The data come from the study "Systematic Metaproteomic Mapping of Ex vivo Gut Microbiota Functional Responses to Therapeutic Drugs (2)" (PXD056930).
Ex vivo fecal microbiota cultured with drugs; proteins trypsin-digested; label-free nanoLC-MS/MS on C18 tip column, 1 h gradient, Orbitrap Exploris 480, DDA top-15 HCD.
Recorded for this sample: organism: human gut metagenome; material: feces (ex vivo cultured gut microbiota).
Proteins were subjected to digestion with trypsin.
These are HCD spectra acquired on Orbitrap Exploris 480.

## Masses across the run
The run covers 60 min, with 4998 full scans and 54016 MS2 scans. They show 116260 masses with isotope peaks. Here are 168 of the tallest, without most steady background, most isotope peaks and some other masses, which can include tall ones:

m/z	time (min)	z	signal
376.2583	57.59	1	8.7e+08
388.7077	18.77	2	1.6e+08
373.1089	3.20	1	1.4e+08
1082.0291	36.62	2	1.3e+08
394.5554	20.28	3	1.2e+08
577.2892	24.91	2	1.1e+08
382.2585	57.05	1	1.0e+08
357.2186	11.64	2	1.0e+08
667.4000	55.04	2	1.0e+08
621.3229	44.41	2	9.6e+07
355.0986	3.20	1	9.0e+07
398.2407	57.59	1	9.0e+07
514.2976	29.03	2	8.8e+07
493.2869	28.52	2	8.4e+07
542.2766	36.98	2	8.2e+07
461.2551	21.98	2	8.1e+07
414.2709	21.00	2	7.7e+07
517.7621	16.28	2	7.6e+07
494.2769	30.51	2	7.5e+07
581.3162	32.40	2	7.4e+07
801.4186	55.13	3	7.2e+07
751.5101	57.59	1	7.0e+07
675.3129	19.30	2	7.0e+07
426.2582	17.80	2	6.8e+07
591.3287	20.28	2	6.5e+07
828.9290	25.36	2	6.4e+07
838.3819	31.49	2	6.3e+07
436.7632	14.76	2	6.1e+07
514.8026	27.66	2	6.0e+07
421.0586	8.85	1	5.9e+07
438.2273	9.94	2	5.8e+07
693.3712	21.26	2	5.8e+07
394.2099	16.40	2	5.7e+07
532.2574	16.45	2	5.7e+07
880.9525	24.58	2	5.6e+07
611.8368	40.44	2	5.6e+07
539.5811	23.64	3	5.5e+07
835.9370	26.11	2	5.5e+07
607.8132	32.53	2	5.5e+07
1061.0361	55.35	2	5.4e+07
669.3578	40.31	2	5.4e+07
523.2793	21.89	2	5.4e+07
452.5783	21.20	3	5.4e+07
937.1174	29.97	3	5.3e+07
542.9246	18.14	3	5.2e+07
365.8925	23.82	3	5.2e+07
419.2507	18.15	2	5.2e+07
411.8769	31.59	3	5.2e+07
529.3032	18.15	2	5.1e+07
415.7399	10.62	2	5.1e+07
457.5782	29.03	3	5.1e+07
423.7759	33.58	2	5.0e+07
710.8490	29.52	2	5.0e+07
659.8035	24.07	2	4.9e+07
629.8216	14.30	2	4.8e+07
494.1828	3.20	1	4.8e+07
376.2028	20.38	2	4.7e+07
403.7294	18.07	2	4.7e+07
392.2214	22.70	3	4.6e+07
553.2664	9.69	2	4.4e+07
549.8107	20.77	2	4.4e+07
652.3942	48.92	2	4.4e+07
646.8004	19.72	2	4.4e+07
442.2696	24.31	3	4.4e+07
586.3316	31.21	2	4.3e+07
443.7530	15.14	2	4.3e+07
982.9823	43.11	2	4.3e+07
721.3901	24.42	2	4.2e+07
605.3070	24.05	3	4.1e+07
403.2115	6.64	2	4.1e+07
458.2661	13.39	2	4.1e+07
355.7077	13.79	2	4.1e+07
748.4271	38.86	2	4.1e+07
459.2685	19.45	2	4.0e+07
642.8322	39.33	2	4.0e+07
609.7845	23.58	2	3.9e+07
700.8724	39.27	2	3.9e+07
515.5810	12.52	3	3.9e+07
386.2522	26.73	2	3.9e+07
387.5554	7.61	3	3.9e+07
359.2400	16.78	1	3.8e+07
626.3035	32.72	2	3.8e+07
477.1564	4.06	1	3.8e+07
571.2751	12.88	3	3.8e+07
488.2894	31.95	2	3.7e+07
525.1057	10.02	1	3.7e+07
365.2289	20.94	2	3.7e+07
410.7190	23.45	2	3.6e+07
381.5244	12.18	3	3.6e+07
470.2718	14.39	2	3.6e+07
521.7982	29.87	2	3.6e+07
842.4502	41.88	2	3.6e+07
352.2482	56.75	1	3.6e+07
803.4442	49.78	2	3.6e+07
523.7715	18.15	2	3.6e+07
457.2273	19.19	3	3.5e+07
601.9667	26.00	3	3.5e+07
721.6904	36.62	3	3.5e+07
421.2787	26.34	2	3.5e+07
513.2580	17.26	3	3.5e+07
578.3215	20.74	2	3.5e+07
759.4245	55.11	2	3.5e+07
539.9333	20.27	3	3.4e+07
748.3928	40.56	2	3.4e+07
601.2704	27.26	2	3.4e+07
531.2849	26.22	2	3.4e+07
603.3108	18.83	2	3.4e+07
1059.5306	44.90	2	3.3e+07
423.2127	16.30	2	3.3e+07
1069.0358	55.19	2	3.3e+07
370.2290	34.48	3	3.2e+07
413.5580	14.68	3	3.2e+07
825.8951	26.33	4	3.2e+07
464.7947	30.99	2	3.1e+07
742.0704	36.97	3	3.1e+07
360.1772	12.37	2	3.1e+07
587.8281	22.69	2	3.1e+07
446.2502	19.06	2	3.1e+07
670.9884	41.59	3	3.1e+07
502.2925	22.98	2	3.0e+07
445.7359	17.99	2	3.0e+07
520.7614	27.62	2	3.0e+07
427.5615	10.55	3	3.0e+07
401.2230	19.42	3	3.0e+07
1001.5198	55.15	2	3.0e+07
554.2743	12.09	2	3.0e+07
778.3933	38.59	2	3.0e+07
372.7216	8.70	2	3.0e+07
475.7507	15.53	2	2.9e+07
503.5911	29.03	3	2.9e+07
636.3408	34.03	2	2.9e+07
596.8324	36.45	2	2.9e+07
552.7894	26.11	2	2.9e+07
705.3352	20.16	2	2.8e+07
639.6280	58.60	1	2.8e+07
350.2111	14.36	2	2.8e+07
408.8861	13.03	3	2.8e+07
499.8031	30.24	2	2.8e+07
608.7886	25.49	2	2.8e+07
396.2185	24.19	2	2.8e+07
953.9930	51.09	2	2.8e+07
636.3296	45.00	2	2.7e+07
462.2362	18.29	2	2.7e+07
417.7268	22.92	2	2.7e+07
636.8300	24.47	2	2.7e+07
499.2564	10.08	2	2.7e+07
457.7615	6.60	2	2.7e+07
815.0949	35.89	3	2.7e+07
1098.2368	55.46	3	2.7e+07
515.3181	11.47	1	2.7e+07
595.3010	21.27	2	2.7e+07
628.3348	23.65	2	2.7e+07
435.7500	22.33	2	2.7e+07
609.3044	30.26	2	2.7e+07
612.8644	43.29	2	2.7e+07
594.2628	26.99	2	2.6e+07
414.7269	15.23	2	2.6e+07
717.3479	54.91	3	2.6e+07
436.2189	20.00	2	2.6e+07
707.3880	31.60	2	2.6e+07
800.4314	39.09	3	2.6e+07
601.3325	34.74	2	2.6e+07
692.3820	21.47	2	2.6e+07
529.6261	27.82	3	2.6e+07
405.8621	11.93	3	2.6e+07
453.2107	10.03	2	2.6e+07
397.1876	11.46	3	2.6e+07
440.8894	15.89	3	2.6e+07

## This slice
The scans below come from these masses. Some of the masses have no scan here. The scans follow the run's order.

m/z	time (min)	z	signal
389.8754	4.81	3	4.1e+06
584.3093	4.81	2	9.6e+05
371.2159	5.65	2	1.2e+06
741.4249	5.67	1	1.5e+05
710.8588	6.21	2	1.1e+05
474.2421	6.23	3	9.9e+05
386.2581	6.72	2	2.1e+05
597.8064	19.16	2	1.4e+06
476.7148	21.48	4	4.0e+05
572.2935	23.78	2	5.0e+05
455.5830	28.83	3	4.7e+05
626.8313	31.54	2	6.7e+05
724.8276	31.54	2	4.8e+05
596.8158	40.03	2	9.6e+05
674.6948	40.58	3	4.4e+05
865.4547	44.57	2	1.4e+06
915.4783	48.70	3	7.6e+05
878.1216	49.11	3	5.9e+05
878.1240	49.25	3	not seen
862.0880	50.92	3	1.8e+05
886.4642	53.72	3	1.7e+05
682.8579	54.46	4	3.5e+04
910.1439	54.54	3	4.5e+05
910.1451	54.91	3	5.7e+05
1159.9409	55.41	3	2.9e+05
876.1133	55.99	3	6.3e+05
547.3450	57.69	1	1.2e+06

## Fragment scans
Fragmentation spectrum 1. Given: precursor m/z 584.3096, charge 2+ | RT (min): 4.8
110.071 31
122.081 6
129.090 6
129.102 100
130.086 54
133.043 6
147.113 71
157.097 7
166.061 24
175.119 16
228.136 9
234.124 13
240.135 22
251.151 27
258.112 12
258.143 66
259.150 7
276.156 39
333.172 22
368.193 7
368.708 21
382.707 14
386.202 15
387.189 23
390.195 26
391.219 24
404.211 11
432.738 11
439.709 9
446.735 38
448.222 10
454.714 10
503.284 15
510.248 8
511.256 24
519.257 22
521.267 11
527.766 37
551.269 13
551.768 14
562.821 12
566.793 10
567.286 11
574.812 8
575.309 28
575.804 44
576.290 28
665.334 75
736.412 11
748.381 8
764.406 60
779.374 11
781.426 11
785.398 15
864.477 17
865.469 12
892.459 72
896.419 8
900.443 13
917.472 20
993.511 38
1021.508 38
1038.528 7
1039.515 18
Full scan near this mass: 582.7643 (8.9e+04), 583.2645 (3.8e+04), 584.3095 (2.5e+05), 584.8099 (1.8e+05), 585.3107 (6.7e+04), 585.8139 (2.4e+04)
Rank 1: IHREEVQEK
How sure: high, 85%
Close rivals: something unlisted, very low, 15%
Peak identities:
110.071	immonium H
129.102	y1-H2O
130.086	y1-NH3
147.113	y1
228.136	internal VQ
251.151	b2
258.143	y2-H2O
276.156	y2
333.172	b5²⁺
382.707	b6²⁺
386.202	y3-H2O
387.189	y3-NH3
404.211	y3
446.735	b7²⁺
503.284	y4
511.256	b8²⁺
519.257	y8-NH3²⁺
527.766	y8²⁺
575.309	parent-H2O²⁺
575.804	parent-NH3²⁺
665.334	b5
736.412	a6
764.406	b6
892.459	b7
900.443	y7-NH3
917.472	y7
993.511	a8
1021.508	b8

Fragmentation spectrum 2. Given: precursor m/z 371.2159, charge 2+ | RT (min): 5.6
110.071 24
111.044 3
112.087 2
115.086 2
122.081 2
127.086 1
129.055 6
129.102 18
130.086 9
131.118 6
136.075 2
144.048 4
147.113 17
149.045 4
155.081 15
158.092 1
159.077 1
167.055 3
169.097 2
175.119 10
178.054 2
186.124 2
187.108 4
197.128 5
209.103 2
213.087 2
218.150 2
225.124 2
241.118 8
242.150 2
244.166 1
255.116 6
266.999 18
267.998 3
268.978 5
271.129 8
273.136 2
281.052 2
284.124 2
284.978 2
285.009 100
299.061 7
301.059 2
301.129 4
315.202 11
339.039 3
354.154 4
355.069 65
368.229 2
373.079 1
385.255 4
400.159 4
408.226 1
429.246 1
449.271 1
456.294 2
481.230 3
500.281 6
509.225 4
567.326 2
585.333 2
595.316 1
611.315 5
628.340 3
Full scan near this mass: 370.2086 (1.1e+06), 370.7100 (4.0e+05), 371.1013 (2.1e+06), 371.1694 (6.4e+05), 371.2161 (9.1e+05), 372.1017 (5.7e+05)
Rank 1: LQANPAK
How sure: high, 90%
Peak identities:
129.102	y1-H2O
130.086	y1-NH3
147.113	y1
218.150	y2
225.124	b2-NH3
242.150	b2
315.202	y3
429.246	y4
500.281	y5
567.326	a6
595.316	b6
611.315	y6-NH3
628.340	y6

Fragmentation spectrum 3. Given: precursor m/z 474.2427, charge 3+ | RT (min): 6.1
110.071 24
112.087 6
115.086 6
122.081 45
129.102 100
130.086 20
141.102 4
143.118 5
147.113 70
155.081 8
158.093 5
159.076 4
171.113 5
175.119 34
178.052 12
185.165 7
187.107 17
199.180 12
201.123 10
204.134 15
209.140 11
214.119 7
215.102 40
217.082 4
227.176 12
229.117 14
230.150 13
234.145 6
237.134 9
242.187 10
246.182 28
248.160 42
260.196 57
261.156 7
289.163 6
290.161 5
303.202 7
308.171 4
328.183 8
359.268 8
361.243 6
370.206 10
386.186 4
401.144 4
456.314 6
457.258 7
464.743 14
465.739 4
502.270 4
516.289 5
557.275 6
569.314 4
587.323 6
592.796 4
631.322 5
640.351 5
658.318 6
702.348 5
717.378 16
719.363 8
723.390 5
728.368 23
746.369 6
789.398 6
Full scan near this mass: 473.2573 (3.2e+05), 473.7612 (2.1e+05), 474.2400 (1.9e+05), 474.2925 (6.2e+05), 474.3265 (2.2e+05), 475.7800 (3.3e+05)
Rank 1: HVAPC(+57.02)KPEQAQR
How sure: very high, 99%
Peak identities:
110.071	immonium H
112.087	immonium R-NH3
158.093	y1-NH3
175.119	y1
209.140	a2
237.134	b2
290.161	b3-H2O
308.171	b3
502.270	y4
557.275	y9²⁺
592.796	y10²⁺
631.322	y5
728.368	y6

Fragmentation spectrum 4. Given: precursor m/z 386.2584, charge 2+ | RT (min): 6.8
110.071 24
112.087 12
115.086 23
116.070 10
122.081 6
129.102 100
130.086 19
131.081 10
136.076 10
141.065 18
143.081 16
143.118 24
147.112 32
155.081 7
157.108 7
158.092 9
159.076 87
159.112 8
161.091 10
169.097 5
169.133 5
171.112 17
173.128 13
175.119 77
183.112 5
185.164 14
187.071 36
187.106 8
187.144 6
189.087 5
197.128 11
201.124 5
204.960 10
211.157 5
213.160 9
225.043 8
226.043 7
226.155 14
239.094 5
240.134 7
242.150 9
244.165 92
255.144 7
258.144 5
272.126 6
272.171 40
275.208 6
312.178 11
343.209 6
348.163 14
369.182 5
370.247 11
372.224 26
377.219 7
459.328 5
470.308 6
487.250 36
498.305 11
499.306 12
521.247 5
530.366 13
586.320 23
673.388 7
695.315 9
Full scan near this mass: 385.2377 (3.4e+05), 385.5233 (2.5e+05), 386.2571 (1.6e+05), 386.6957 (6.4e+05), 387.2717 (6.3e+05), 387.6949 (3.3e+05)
Rank 1: AAVAAIKK
How sure: low, 55%
Close rivals: QLALAKK, very low, 5%; something unlisted, low, 40%
Different peptides fit this precursor.
Peak identities (first sequence):
115.086	a2
129.102	y1-H2O
130.086	y1-NH3
143.081	b2
147.112	y1
242.150	b3
275.208	y2
459.328	y4
530.366	y5

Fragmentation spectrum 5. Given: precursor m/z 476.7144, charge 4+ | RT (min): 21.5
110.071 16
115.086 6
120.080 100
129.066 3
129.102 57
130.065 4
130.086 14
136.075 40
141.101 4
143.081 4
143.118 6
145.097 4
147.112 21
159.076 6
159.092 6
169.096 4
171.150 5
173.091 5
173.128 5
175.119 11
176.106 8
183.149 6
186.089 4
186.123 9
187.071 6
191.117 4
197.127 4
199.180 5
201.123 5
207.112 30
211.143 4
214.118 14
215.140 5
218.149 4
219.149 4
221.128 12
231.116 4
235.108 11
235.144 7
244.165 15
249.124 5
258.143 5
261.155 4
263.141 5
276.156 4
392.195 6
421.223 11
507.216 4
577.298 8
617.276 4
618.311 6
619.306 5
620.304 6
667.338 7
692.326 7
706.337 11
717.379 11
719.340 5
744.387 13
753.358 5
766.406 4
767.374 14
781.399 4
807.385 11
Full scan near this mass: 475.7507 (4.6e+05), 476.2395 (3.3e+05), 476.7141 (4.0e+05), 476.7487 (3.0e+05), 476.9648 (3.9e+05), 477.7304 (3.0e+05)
Rank 1: FGNPASHSHSYGWEAEK
How sure: low, 60%
Close rivals: something unlisted, low, 40%
Peak identities:
110.071	immonium H
120.080	immonium F
129.102	y1-H2O
130.086	y1-NH3
136.075	immonium Y
147.112	y1
159.092	immonium W
258.143	y2-H2O
276.156	y2
617.276	internal PASHSH
719.340	y6

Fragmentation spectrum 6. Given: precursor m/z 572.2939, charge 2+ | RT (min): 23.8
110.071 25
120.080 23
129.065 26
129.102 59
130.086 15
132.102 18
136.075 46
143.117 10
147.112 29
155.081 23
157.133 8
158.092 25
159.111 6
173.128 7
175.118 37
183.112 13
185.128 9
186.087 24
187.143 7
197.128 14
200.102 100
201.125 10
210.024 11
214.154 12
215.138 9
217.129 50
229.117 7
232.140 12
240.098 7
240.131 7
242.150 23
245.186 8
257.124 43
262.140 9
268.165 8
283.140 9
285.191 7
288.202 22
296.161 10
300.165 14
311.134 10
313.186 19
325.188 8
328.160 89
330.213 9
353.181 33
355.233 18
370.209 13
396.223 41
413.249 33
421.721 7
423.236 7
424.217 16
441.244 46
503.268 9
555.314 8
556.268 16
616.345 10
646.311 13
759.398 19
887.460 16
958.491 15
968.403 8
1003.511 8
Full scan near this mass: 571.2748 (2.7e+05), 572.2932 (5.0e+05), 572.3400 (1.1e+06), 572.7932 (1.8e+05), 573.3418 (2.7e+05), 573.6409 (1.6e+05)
Rank 1: NAAQIENDLR
How sure: high, 85%
Close rivals: something unlisted, very low, 15%
Peak identities:
158.092	a2
175.118	y1
186.087	b2
240.098	b3-NH3
257.124	b3
288.202	y2
646.311	y5
759.398	y6
887.460	y7
958.491	y8

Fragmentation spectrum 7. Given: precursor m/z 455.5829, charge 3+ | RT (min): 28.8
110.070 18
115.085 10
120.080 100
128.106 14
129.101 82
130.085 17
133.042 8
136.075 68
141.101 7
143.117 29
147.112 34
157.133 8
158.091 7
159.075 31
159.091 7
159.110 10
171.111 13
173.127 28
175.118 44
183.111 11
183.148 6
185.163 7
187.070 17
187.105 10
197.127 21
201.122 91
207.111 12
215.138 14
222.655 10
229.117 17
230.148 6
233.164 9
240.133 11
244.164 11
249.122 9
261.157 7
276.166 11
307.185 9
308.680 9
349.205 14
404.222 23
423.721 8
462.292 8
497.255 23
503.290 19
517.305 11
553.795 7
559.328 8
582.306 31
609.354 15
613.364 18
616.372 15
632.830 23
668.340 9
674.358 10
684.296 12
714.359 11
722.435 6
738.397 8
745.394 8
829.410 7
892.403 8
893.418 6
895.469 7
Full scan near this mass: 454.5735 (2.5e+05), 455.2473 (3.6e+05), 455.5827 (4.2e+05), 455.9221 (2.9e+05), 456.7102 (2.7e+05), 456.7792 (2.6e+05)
Rank 1: VTGIFTEGDLRR picked at isotope +1
How sure: very high, 99%
Peak identities:
120.080	immonium F
158.091	y1-NH3
173.127	a2
175.118	y1
183.111	b2-H2O
201.122	b2
222.655	y3²⁺
230.148	a3
240.133	b3-H2O
308.680	y5²⁺
423.721	y7²⁺
497.255	y8²⁺
553.795	y9²⁺
559.328	y4
582.306	y10²⁺
632.830	y11²⁺
745.394	y6
829.410	y7-NH3

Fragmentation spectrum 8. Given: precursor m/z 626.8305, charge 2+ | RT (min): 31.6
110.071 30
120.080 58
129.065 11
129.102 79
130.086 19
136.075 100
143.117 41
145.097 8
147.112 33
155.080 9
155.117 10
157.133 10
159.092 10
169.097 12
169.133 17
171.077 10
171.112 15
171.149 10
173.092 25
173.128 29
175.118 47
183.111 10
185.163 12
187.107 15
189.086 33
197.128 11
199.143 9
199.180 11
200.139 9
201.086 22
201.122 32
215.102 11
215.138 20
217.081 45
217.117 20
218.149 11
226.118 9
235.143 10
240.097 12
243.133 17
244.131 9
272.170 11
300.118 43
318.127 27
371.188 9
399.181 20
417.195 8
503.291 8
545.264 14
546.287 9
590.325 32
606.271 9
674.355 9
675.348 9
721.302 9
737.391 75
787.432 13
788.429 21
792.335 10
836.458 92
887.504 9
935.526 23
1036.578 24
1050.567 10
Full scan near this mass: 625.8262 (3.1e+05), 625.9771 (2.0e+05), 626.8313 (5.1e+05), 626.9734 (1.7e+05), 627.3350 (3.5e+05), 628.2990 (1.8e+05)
Rank 1: SETVVFSQLSR
How sure: very high, 99%
Peak identities:
120.080	immonium F
175.118	y1
189.086	a2
217.081	b2
300.118	b3-H2O
318.127	b3
399.181	b4-H2O
417.195	b4
503.291	y4
590.325	y5
737.391	y6
836.458	y7
935.526	y8
1036.578	y9

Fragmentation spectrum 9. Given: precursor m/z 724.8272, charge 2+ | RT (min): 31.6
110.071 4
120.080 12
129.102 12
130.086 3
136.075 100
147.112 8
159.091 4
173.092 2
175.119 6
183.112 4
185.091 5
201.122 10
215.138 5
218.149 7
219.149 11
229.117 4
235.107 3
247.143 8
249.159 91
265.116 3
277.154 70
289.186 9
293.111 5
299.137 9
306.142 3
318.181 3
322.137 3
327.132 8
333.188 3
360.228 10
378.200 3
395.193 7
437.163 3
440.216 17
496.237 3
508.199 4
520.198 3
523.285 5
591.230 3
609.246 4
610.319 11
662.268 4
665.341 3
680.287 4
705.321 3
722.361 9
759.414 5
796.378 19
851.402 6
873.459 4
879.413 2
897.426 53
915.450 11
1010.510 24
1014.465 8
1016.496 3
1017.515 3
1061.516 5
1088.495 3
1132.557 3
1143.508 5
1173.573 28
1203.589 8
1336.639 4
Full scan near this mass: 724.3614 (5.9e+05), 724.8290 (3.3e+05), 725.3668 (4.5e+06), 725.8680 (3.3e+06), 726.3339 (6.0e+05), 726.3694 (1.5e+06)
Rank 1: AAYEYEGPVYMR
How sure: very high, 99%
Peak identities:
136.075	immonium Y
175.119	y1
306.142	b3
665.341	y5
722.361	y6
851.402	y7
1014.465	y8
Likely also present: IYYITADSYAAAK (2+, m/z 725.37): y1 147.112, y2 218.149, b2 277.154, y3 289.186, b3 440.216, y5 523.285, y6 610.319, y8 796.378, y9 897.426, y10 1010.510, y11 1173.573, y12 1336.639

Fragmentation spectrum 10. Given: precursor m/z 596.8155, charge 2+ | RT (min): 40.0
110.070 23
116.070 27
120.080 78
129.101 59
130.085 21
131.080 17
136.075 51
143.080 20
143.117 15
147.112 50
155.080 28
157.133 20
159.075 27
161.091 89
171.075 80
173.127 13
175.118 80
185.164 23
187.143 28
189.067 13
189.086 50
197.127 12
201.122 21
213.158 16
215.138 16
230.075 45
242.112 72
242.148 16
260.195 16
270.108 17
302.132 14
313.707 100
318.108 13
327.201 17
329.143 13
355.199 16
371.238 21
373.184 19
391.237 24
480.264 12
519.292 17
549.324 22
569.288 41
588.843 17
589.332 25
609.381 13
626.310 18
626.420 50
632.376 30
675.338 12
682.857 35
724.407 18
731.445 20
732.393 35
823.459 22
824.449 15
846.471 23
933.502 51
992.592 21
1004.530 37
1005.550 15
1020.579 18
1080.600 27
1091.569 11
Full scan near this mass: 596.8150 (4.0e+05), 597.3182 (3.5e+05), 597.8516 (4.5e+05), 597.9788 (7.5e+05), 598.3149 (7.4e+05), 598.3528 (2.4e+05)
Rank 1: TSASDVLQMIK
How sure: very high, 99%
Peak identities:
129.101	y1-H2O
130.085	y1-NH3
147.112	y1
161.091	a2
171.075	b2-H2O
189.086	b2
242.112	b3-H2O
260.195	y2
302.132	internal SDV
329.143	b4-H2O
391.237	y3
519.292	y4
632.376	y5
731.445	y6
846.471	y7
933.502	y8
1004.530	y9
1091.569	y10

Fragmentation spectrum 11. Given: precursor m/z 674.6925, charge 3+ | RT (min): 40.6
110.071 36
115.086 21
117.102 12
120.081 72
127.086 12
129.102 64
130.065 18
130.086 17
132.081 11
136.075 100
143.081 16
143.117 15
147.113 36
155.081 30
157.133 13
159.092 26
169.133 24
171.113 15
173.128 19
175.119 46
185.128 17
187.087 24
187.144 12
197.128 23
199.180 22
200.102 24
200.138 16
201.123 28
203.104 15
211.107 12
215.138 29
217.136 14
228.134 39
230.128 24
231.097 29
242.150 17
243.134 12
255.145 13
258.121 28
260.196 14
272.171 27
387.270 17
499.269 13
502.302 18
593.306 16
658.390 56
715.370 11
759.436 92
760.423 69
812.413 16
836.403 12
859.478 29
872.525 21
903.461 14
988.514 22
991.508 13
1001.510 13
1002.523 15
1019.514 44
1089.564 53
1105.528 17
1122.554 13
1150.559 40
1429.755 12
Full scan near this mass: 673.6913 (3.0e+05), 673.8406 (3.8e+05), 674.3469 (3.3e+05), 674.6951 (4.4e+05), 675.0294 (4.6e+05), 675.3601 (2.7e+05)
Rank 1: VQVEHPVTEMITGVDIVR
How sure: very high, 99%
Peak identities:
110.071	immonium H
175.119	y1
200.138	a2
211.107	b2-NH3
228.134	b2
387.270	y3
502.302	y4
593.306	b5
658.390	y6
759.436	y7
872.525	y8
1001.510	b9-H2O
1019.514	b9
1122.554	a10
1150.559	b10
1429.755	y13

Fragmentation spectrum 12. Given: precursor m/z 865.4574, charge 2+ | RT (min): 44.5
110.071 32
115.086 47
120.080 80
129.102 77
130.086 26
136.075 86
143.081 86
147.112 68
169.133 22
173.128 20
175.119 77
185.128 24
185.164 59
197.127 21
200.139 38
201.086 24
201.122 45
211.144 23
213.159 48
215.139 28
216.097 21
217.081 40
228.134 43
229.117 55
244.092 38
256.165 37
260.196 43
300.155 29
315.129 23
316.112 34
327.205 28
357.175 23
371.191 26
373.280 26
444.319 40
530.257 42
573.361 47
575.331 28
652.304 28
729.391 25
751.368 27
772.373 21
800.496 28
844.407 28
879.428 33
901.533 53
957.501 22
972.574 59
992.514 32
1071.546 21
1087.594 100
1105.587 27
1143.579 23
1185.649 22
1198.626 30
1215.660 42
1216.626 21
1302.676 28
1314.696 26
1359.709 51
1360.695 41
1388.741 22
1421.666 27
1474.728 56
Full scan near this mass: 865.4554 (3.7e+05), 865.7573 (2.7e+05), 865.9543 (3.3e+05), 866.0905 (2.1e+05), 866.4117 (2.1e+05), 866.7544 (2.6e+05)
Rank 1: AALDGSQDATNIEALLK
How sure: high, 90%
Peak identities:
115.086	a2
129.102	y1-H2O
130.086	y1-NH3
143.081	b2
147.112	y1
256.165	b3
260.196	y2
300.155	internal ALD
315.129	internal QDA
357.175	internal NIE
371.191	b4
373.280	y3
444.319	y4
573.361	y5
800.496	y7
901.533	y8
972.574	y9
1087.594	y10
1198.626	y11-NH3
1215.660	y11
1302.676	y12
1359.709	y13
1474.728	y14

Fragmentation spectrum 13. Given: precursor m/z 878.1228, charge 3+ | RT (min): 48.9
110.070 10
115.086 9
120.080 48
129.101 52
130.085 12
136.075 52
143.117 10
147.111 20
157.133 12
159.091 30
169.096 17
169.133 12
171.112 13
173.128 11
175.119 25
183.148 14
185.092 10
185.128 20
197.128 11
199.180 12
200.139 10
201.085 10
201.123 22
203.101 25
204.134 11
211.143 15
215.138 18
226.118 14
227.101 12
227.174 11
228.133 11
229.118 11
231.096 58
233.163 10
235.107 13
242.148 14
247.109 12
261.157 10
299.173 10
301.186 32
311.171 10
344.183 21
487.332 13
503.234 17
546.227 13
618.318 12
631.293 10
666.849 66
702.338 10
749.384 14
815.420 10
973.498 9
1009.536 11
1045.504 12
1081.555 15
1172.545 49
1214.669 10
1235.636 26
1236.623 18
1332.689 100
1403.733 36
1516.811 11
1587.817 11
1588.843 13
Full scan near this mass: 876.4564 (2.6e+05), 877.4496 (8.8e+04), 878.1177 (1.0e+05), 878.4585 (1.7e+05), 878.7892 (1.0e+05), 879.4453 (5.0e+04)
Rank 1: TELAGVSGC(+57.02)AVAIAPPEMYLDLAKR
How sure: high, 90%
Peak identities:
136.075	immonium Y
175.119	y1
203.101	a2
228.133	internal AGV
231.096	b2
242.148	internal LAG
344.183	b3
487.332	y4
618.318	y10²⁺
666.849	y11²⁺
1009.536	y8
1045.504	b11
1235.636	y10
1332.689	y11
1403.733	y12
1516.811	y13

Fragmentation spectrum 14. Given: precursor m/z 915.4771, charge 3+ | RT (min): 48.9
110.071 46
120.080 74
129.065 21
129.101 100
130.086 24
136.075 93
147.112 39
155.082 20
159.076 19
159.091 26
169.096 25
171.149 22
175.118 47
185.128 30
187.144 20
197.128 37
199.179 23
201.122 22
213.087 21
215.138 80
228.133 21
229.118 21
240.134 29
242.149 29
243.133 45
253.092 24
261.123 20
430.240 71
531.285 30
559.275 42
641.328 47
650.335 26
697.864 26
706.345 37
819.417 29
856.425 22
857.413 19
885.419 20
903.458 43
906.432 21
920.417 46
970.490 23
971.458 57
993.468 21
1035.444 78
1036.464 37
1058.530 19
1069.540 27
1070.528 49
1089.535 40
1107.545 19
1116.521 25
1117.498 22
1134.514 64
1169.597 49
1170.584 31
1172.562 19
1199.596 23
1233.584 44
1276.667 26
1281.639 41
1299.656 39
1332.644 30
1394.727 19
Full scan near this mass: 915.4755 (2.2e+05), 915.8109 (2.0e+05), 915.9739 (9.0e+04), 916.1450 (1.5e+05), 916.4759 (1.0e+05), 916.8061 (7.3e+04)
Rank 1: EILEDEKLVETIVVVDNQM(+15.99)TPSAR
How sure: very high, 99%
Peak identities:
175.118	y1
215.138	a2
243.133	b2
430.240	y4
531.285	y5
641.328	b11-H2O²⁺
650.335	b11²⁺
697.864	b12-H2O²⁺
856.425	y8-CH4SO
857.413	b7
920.417	y8
970.490	b8
1035.444	y9
1107.545	b19²⁺
1116.521	y10-H2O
1117.498	y10-NH3
1134.514	y10
1233.584	y11
1281.639	b11-H2O
1299.656	b11
1332.644	y12
1394.727	b12-H2O

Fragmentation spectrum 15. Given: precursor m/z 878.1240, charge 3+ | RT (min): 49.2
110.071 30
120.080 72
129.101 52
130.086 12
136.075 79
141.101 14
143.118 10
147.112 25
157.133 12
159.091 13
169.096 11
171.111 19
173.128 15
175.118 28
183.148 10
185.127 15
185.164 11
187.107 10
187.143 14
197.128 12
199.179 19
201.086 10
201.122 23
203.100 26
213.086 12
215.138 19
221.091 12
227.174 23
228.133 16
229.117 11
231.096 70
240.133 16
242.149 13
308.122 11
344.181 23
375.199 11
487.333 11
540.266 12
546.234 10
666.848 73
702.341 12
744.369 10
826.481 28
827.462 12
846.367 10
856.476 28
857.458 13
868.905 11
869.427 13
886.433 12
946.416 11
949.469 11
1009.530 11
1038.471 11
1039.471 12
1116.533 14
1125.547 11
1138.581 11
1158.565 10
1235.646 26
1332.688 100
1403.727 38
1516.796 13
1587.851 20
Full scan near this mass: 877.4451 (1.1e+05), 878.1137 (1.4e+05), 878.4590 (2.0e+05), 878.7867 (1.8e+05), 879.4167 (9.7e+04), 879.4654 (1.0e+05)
Same precursor as scan 13 and at about the same time. The peaks in common include that scan's y1, y4, y8, y10, y11, y11²⁺, y12 and y13.
Rank 1: TELAGVSGC(+57.02)AVAIAPPEMYLDLAKR
How sure: very high, 99%
Peak identities:
136.075	immonium Y
141.101	internal AP-CO
143.118	internal AV-CO
157.133	internal LA-CO
169.096	internal AP
171.111	internal AV
175.118	y1
185.127	internal LA
187.107	internal VS
201.122	internal LD-CO
203.100	a2
213.086	b2-H2O
228.133	internal AGV
229.117	internal LD
231.096	b2
242.149	internal LAG
344.181	b3
487.333	y4
666.848	y11²⁺
946.416	b10
1009.530	y8
1116.533	b12
1138.581	y9
1235.646	y10
1332.688	y11
1403.727	y12
1516.796	y13
1587.851	y14

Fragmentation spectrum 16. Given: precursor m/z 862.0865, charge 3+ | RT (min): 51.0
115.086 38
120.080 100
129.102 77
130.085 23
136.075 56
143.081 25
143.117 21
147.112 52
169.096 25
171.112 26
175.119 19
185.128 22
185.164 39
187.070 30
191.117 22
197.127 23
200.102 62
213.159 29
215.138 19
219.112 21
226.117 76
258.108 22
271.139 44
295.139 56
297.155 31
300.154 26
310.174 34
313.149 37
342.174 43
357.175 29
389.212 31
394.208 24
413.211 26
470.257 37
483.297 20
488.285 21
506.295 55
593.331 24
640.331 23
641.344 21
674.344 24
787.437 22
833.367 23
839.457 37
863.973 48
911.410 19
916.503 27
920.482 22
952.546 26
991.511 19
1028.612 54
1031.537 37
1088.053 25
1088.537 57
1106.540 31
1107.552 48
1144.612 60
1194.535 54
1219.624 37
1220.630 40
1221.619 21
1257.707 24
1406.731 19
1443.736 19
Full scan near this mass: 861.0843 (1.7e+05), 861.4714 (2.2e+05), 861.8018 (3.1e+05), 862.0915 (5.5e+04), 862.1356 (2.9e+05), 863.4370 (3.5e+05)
Rank 1: unknown

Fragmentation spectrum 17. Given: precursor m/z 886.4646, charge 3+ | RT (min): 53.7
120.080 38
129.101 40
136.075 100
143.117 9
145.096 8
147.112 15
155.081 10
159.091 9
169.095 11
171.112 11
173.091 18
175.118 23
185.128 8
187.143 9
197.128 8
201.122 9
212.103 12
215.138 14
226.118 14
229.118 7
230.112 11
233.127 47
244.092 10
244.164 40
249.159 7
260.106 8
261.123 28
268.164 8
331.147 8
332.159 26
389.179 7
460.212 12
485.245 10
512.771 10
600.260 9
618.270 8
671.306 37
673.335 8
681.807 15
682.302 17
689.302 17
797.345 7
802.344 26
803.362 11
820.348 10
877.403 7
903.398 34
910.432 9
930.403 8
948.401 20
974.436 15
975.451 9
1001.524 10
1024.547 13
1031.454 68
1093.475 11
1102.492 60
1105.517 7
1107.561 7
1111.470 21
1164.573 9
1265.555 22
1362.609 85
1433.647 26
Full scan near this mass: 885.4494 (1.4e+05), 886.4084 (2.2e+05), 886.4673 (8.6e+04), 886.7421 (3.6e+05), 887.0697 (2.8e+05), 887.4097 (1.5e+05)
Rank 1: no peptide assigned

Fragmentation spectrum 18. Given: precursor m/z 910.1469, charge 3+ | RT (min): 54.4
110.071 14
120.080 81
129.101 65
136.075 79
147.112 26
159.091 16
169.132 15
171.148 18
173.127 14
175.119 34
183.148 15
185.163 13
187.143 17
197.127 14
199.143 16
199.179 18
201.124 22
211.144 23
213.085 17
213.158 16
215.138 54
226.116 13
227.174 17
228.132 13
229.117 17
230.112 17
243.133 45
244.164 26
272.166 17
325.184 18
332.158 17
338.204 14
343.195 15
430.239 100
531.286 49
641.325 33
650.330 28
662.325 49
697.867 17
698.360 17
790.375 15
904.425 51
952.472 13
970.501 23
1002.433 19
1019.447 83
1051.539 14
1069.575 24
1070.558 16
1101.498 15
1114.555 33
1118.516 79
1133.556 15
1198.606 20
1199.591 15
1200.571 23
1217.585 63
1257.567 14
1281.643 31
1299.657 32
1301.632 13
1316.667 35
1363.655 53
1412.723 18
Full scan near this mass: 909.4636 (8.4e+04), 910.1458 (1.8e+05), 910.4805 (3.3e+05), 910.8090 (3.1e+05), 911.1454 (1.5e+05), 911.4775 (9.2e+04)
Compared with scan 14, this peptide measures about 15.99 Da lighter. Shared peaks include that scan's b2, b8, b11, b11²⁺, y1, y4 and y5. Shifted by that mass: scan 14's y8 to 904.425, y9 to 1019.447, y10 to 1118.516, y11 to 1217.585, y12 to 1316.667.
Rank 1: EILEDEKLVETIVVVDNQMTPSAR
How sure: high, 90%
Peak identities:
171.148	internal VV-CO
175.119	y1
185.163	internal LV-CO
199.143	internal VV
199.179	internal IL-CO
201.124	internal VE-CO
213.158	internal LV
215.138	a2
227.174	internal IL
229.117	internal VE
243.133	b2
338.204	b3-H2O
430.239	y4
531.286	y5
641.325	b11-H2O²⁺
650.330	b11²⁺
662.325	y6
697.867	b12-H2O²⁺
698.360	b12-NH3²⁺
790.375	y7
904.425	y8
970.501	b8
1002.433	y9-NH3
1019.447	y9
1069.575	b9
1101.498	y10-NH3
1118.516	y10
1198.606	b10
1199.591	y11-H2O
1200.571	y11-NH3
1217.585	y11
1281.643	b11-H2O
1299.657	b11
1316.667	y12
1412.723	y13-NH3

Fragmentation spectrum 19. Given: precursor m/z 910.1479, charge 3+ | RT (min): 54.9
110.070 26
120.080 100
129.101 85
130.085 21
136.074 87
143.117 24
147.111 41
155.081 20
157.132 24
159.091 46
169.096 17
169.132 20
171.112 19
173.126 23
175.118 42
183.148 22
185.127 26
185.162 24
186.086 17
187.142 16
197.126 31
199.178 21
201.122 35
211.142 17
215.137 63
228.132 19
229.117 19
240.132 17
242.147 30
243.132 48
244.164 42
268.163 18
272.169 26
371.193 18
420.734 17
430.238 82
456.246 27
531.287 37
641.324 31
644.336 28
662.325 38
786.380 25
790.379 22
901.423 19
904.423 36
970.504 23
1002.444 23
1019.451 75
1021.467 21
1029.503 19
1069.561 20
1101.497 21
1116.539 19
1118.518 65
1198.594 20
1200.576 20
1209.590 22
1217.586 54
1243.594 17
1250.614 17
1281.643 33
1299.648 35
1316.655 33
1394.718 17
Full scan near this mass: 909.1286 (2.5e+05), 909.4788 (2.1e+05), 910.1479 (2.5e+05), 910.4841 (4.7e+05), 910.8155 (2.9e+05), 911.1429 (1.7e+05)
The same precursor as scan 18. Recurring here: scan 18's y5, y6, y7, y8, y9, y10, y11 and y12.
Rank 1: EILEDEKLVETIVVVDNQMTPSAR
How sure: high, 90%
Peak identities:
175.118	y1
201.122	internal VE-CO
215.137	a2
229.117	internal VE
243.132	b2
430.238	y4
531.287	y5
641.324	b11-H2O²⁺
662.325	y6
790.379	y7
904.423	y8
970.504	b8
1019.451	y9
1069.561	b9
1101.497	y10-NH3
1118.518	y10
1217.586	y11
1281.643	b11-H2O
1299.648	b11
1316.655	y12
1394.718	b12-H2O

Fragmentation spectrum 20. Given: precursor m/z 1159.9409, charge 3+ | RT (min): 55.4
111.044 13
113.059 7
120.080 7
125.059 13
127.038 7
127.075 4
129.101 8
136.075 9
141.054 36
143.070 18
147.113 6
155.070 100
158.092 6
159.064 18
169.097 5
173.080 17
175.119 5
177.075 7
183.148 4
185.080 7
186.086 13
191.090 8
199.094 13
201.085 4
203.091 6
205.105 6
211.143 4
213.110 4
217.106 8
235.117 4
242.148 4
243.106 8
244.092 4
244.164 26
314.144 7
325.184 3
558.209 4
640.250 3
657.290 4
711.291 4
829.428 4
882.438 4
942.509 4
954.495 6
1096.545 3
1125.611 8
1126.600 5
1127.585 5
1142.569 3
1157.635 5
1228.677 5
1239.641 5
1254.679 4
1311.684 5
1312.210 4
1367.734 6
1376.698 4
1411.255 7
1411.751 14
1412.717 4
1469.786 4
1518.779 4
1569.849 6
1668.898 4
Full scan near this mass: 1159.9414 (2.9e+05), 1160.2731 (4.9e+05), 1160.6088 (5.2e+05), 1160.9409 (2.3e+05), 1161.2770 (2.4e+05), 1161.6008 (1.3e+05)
Rank 1: NAGAEDVAQDLEVIEALASLTKNPEVATLVGDPK
How sure: high, 90%
Peak identities:
129.101	y1-H2O
147.113	y1
158.092	a2
186.086	b2
243.106	b3
244.164	y2
314.144	b4
558.209	b6
640.250	b7-NH3
657.290	b7
711.291	b8-NH3
1125.611	y11
1239.641	y12
1311.684	y25²⁺
1367.734	y13
1411.255	y27²⁺
1411.751	y27²⁺ isotope
1668.898	y16

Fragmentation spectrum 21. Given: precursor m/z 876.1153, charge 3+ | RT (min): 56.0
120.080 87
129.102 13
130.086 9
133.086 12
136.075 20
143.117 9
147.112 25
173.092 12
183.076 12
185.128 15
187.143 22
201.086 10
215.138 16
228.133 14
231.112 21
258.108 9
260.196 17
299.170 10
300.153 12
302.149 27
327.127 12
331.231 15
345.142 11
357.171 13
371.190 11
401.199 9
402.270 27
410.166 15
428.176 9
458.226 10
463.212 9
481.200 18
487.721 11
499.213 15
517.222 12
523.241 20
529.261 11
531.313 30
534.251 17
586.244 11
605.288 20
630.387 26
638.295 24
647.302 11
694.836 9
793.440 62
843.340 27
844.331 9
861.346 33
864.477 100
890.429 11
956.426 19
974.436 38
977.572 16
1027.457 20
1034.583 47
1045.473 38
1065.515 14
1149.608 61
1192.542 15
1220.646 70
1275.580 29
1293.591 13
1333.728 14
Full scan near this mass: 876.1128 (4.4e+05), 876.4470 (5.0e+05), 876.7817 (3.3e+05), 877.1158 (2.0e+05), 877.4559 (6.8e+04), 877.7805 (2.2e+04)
Rank 1: EAGSTASQEIAFTIADGIAYVEAAIK
How sure: very high, 99%
Peak identities:
120.080	immonium F
129.102	y1-H2O
130.086	y1-NH3
136.075	immonium Y
147.112	y1
173.092	a2
183.076	b2-H2O
185.128	internal IA
187.143	internal TI-CO
201.086	b2
215.138	internal TI
258.108	b3
260.196	y2
300.153	internal IAD
327.127	b4-H2O
331.231	y3
345.142	b4
371.190	internal QEI
401.199	internal TIAD
402.270	y4
428.176	b5-H2O
458.226	internal SQEI
499.213	b6-H2O
517.222	b6
531.313	y5
586.244	b7-H2O
793.440	y7
843.340	b9-H2O
844.331	b9-NH3
861.346	b9
864.477	y8
956.426	b10-H2O
974.436	b10
977.572	y9
1027.457	b11-H2O
1034.583	y10
1045.473	b11
1149.608	y11
1192.542	b12
1220.646	y12
1275.580	b13-H2O
1293.591	b13
1333.728	y13

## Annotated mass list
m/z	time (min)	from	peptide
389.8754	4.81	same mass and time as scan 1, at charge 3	IHREEVQEK
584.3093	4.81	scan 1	IHREEVQEK
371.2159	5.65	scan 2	LQANPAK
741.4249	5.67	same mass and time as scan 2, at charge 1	LQANPAK
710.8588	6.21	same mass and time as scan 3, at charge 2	HVAPC(+57.02)KPEQAQR
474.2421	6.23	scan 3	HVAPC(+57.02)KPEQAQR
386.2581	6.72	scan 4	AAVAAIKK (uncertain)
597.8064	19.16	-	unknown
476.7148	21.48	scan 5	FGNPASHSHSYGWEAEK (uncertain)
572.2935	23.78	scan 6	NAAQIENDLR
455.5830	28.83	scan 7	VTGIFTEGDLRR picked at isotope +1
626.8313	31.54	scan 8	SETVVFSQLSR
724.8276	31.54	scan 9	AAYEYEGPVYMR
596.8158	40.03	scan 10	TSASDVLQMIK
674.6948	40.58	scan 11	VQVEHPVTEMITGVDIVR
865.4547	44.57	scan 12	AALDGSQDATNIEALLK
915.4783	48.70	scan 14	EILEDEKLVETIVVVDNQM(+15.99)TPSAR
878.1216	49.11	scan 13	TELAGVSGC(+57.02)AVAIAPPEMYLDLAKR
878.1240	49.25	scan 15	TELAGVSGC(+57.02)AVAIAPPEMYLDLAKR
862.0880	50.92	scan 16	unknown
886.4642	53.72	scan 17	unknown
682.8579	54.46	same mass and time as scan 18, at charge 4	EILEDEKLVETIVVVDNQMTPSAR
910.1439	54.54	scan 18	EILEDEKLVETIVVVDNQMTPSAR
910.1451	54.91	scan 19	EILEDEKLVETIVVVDNQMTPSAR
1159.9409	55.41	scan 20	NAGAEDVAQDLEVIEALASLTKNPEVATLVGDPK
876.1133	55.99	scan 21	EAGSTASQEIAFTIADGIAYVEAAIK
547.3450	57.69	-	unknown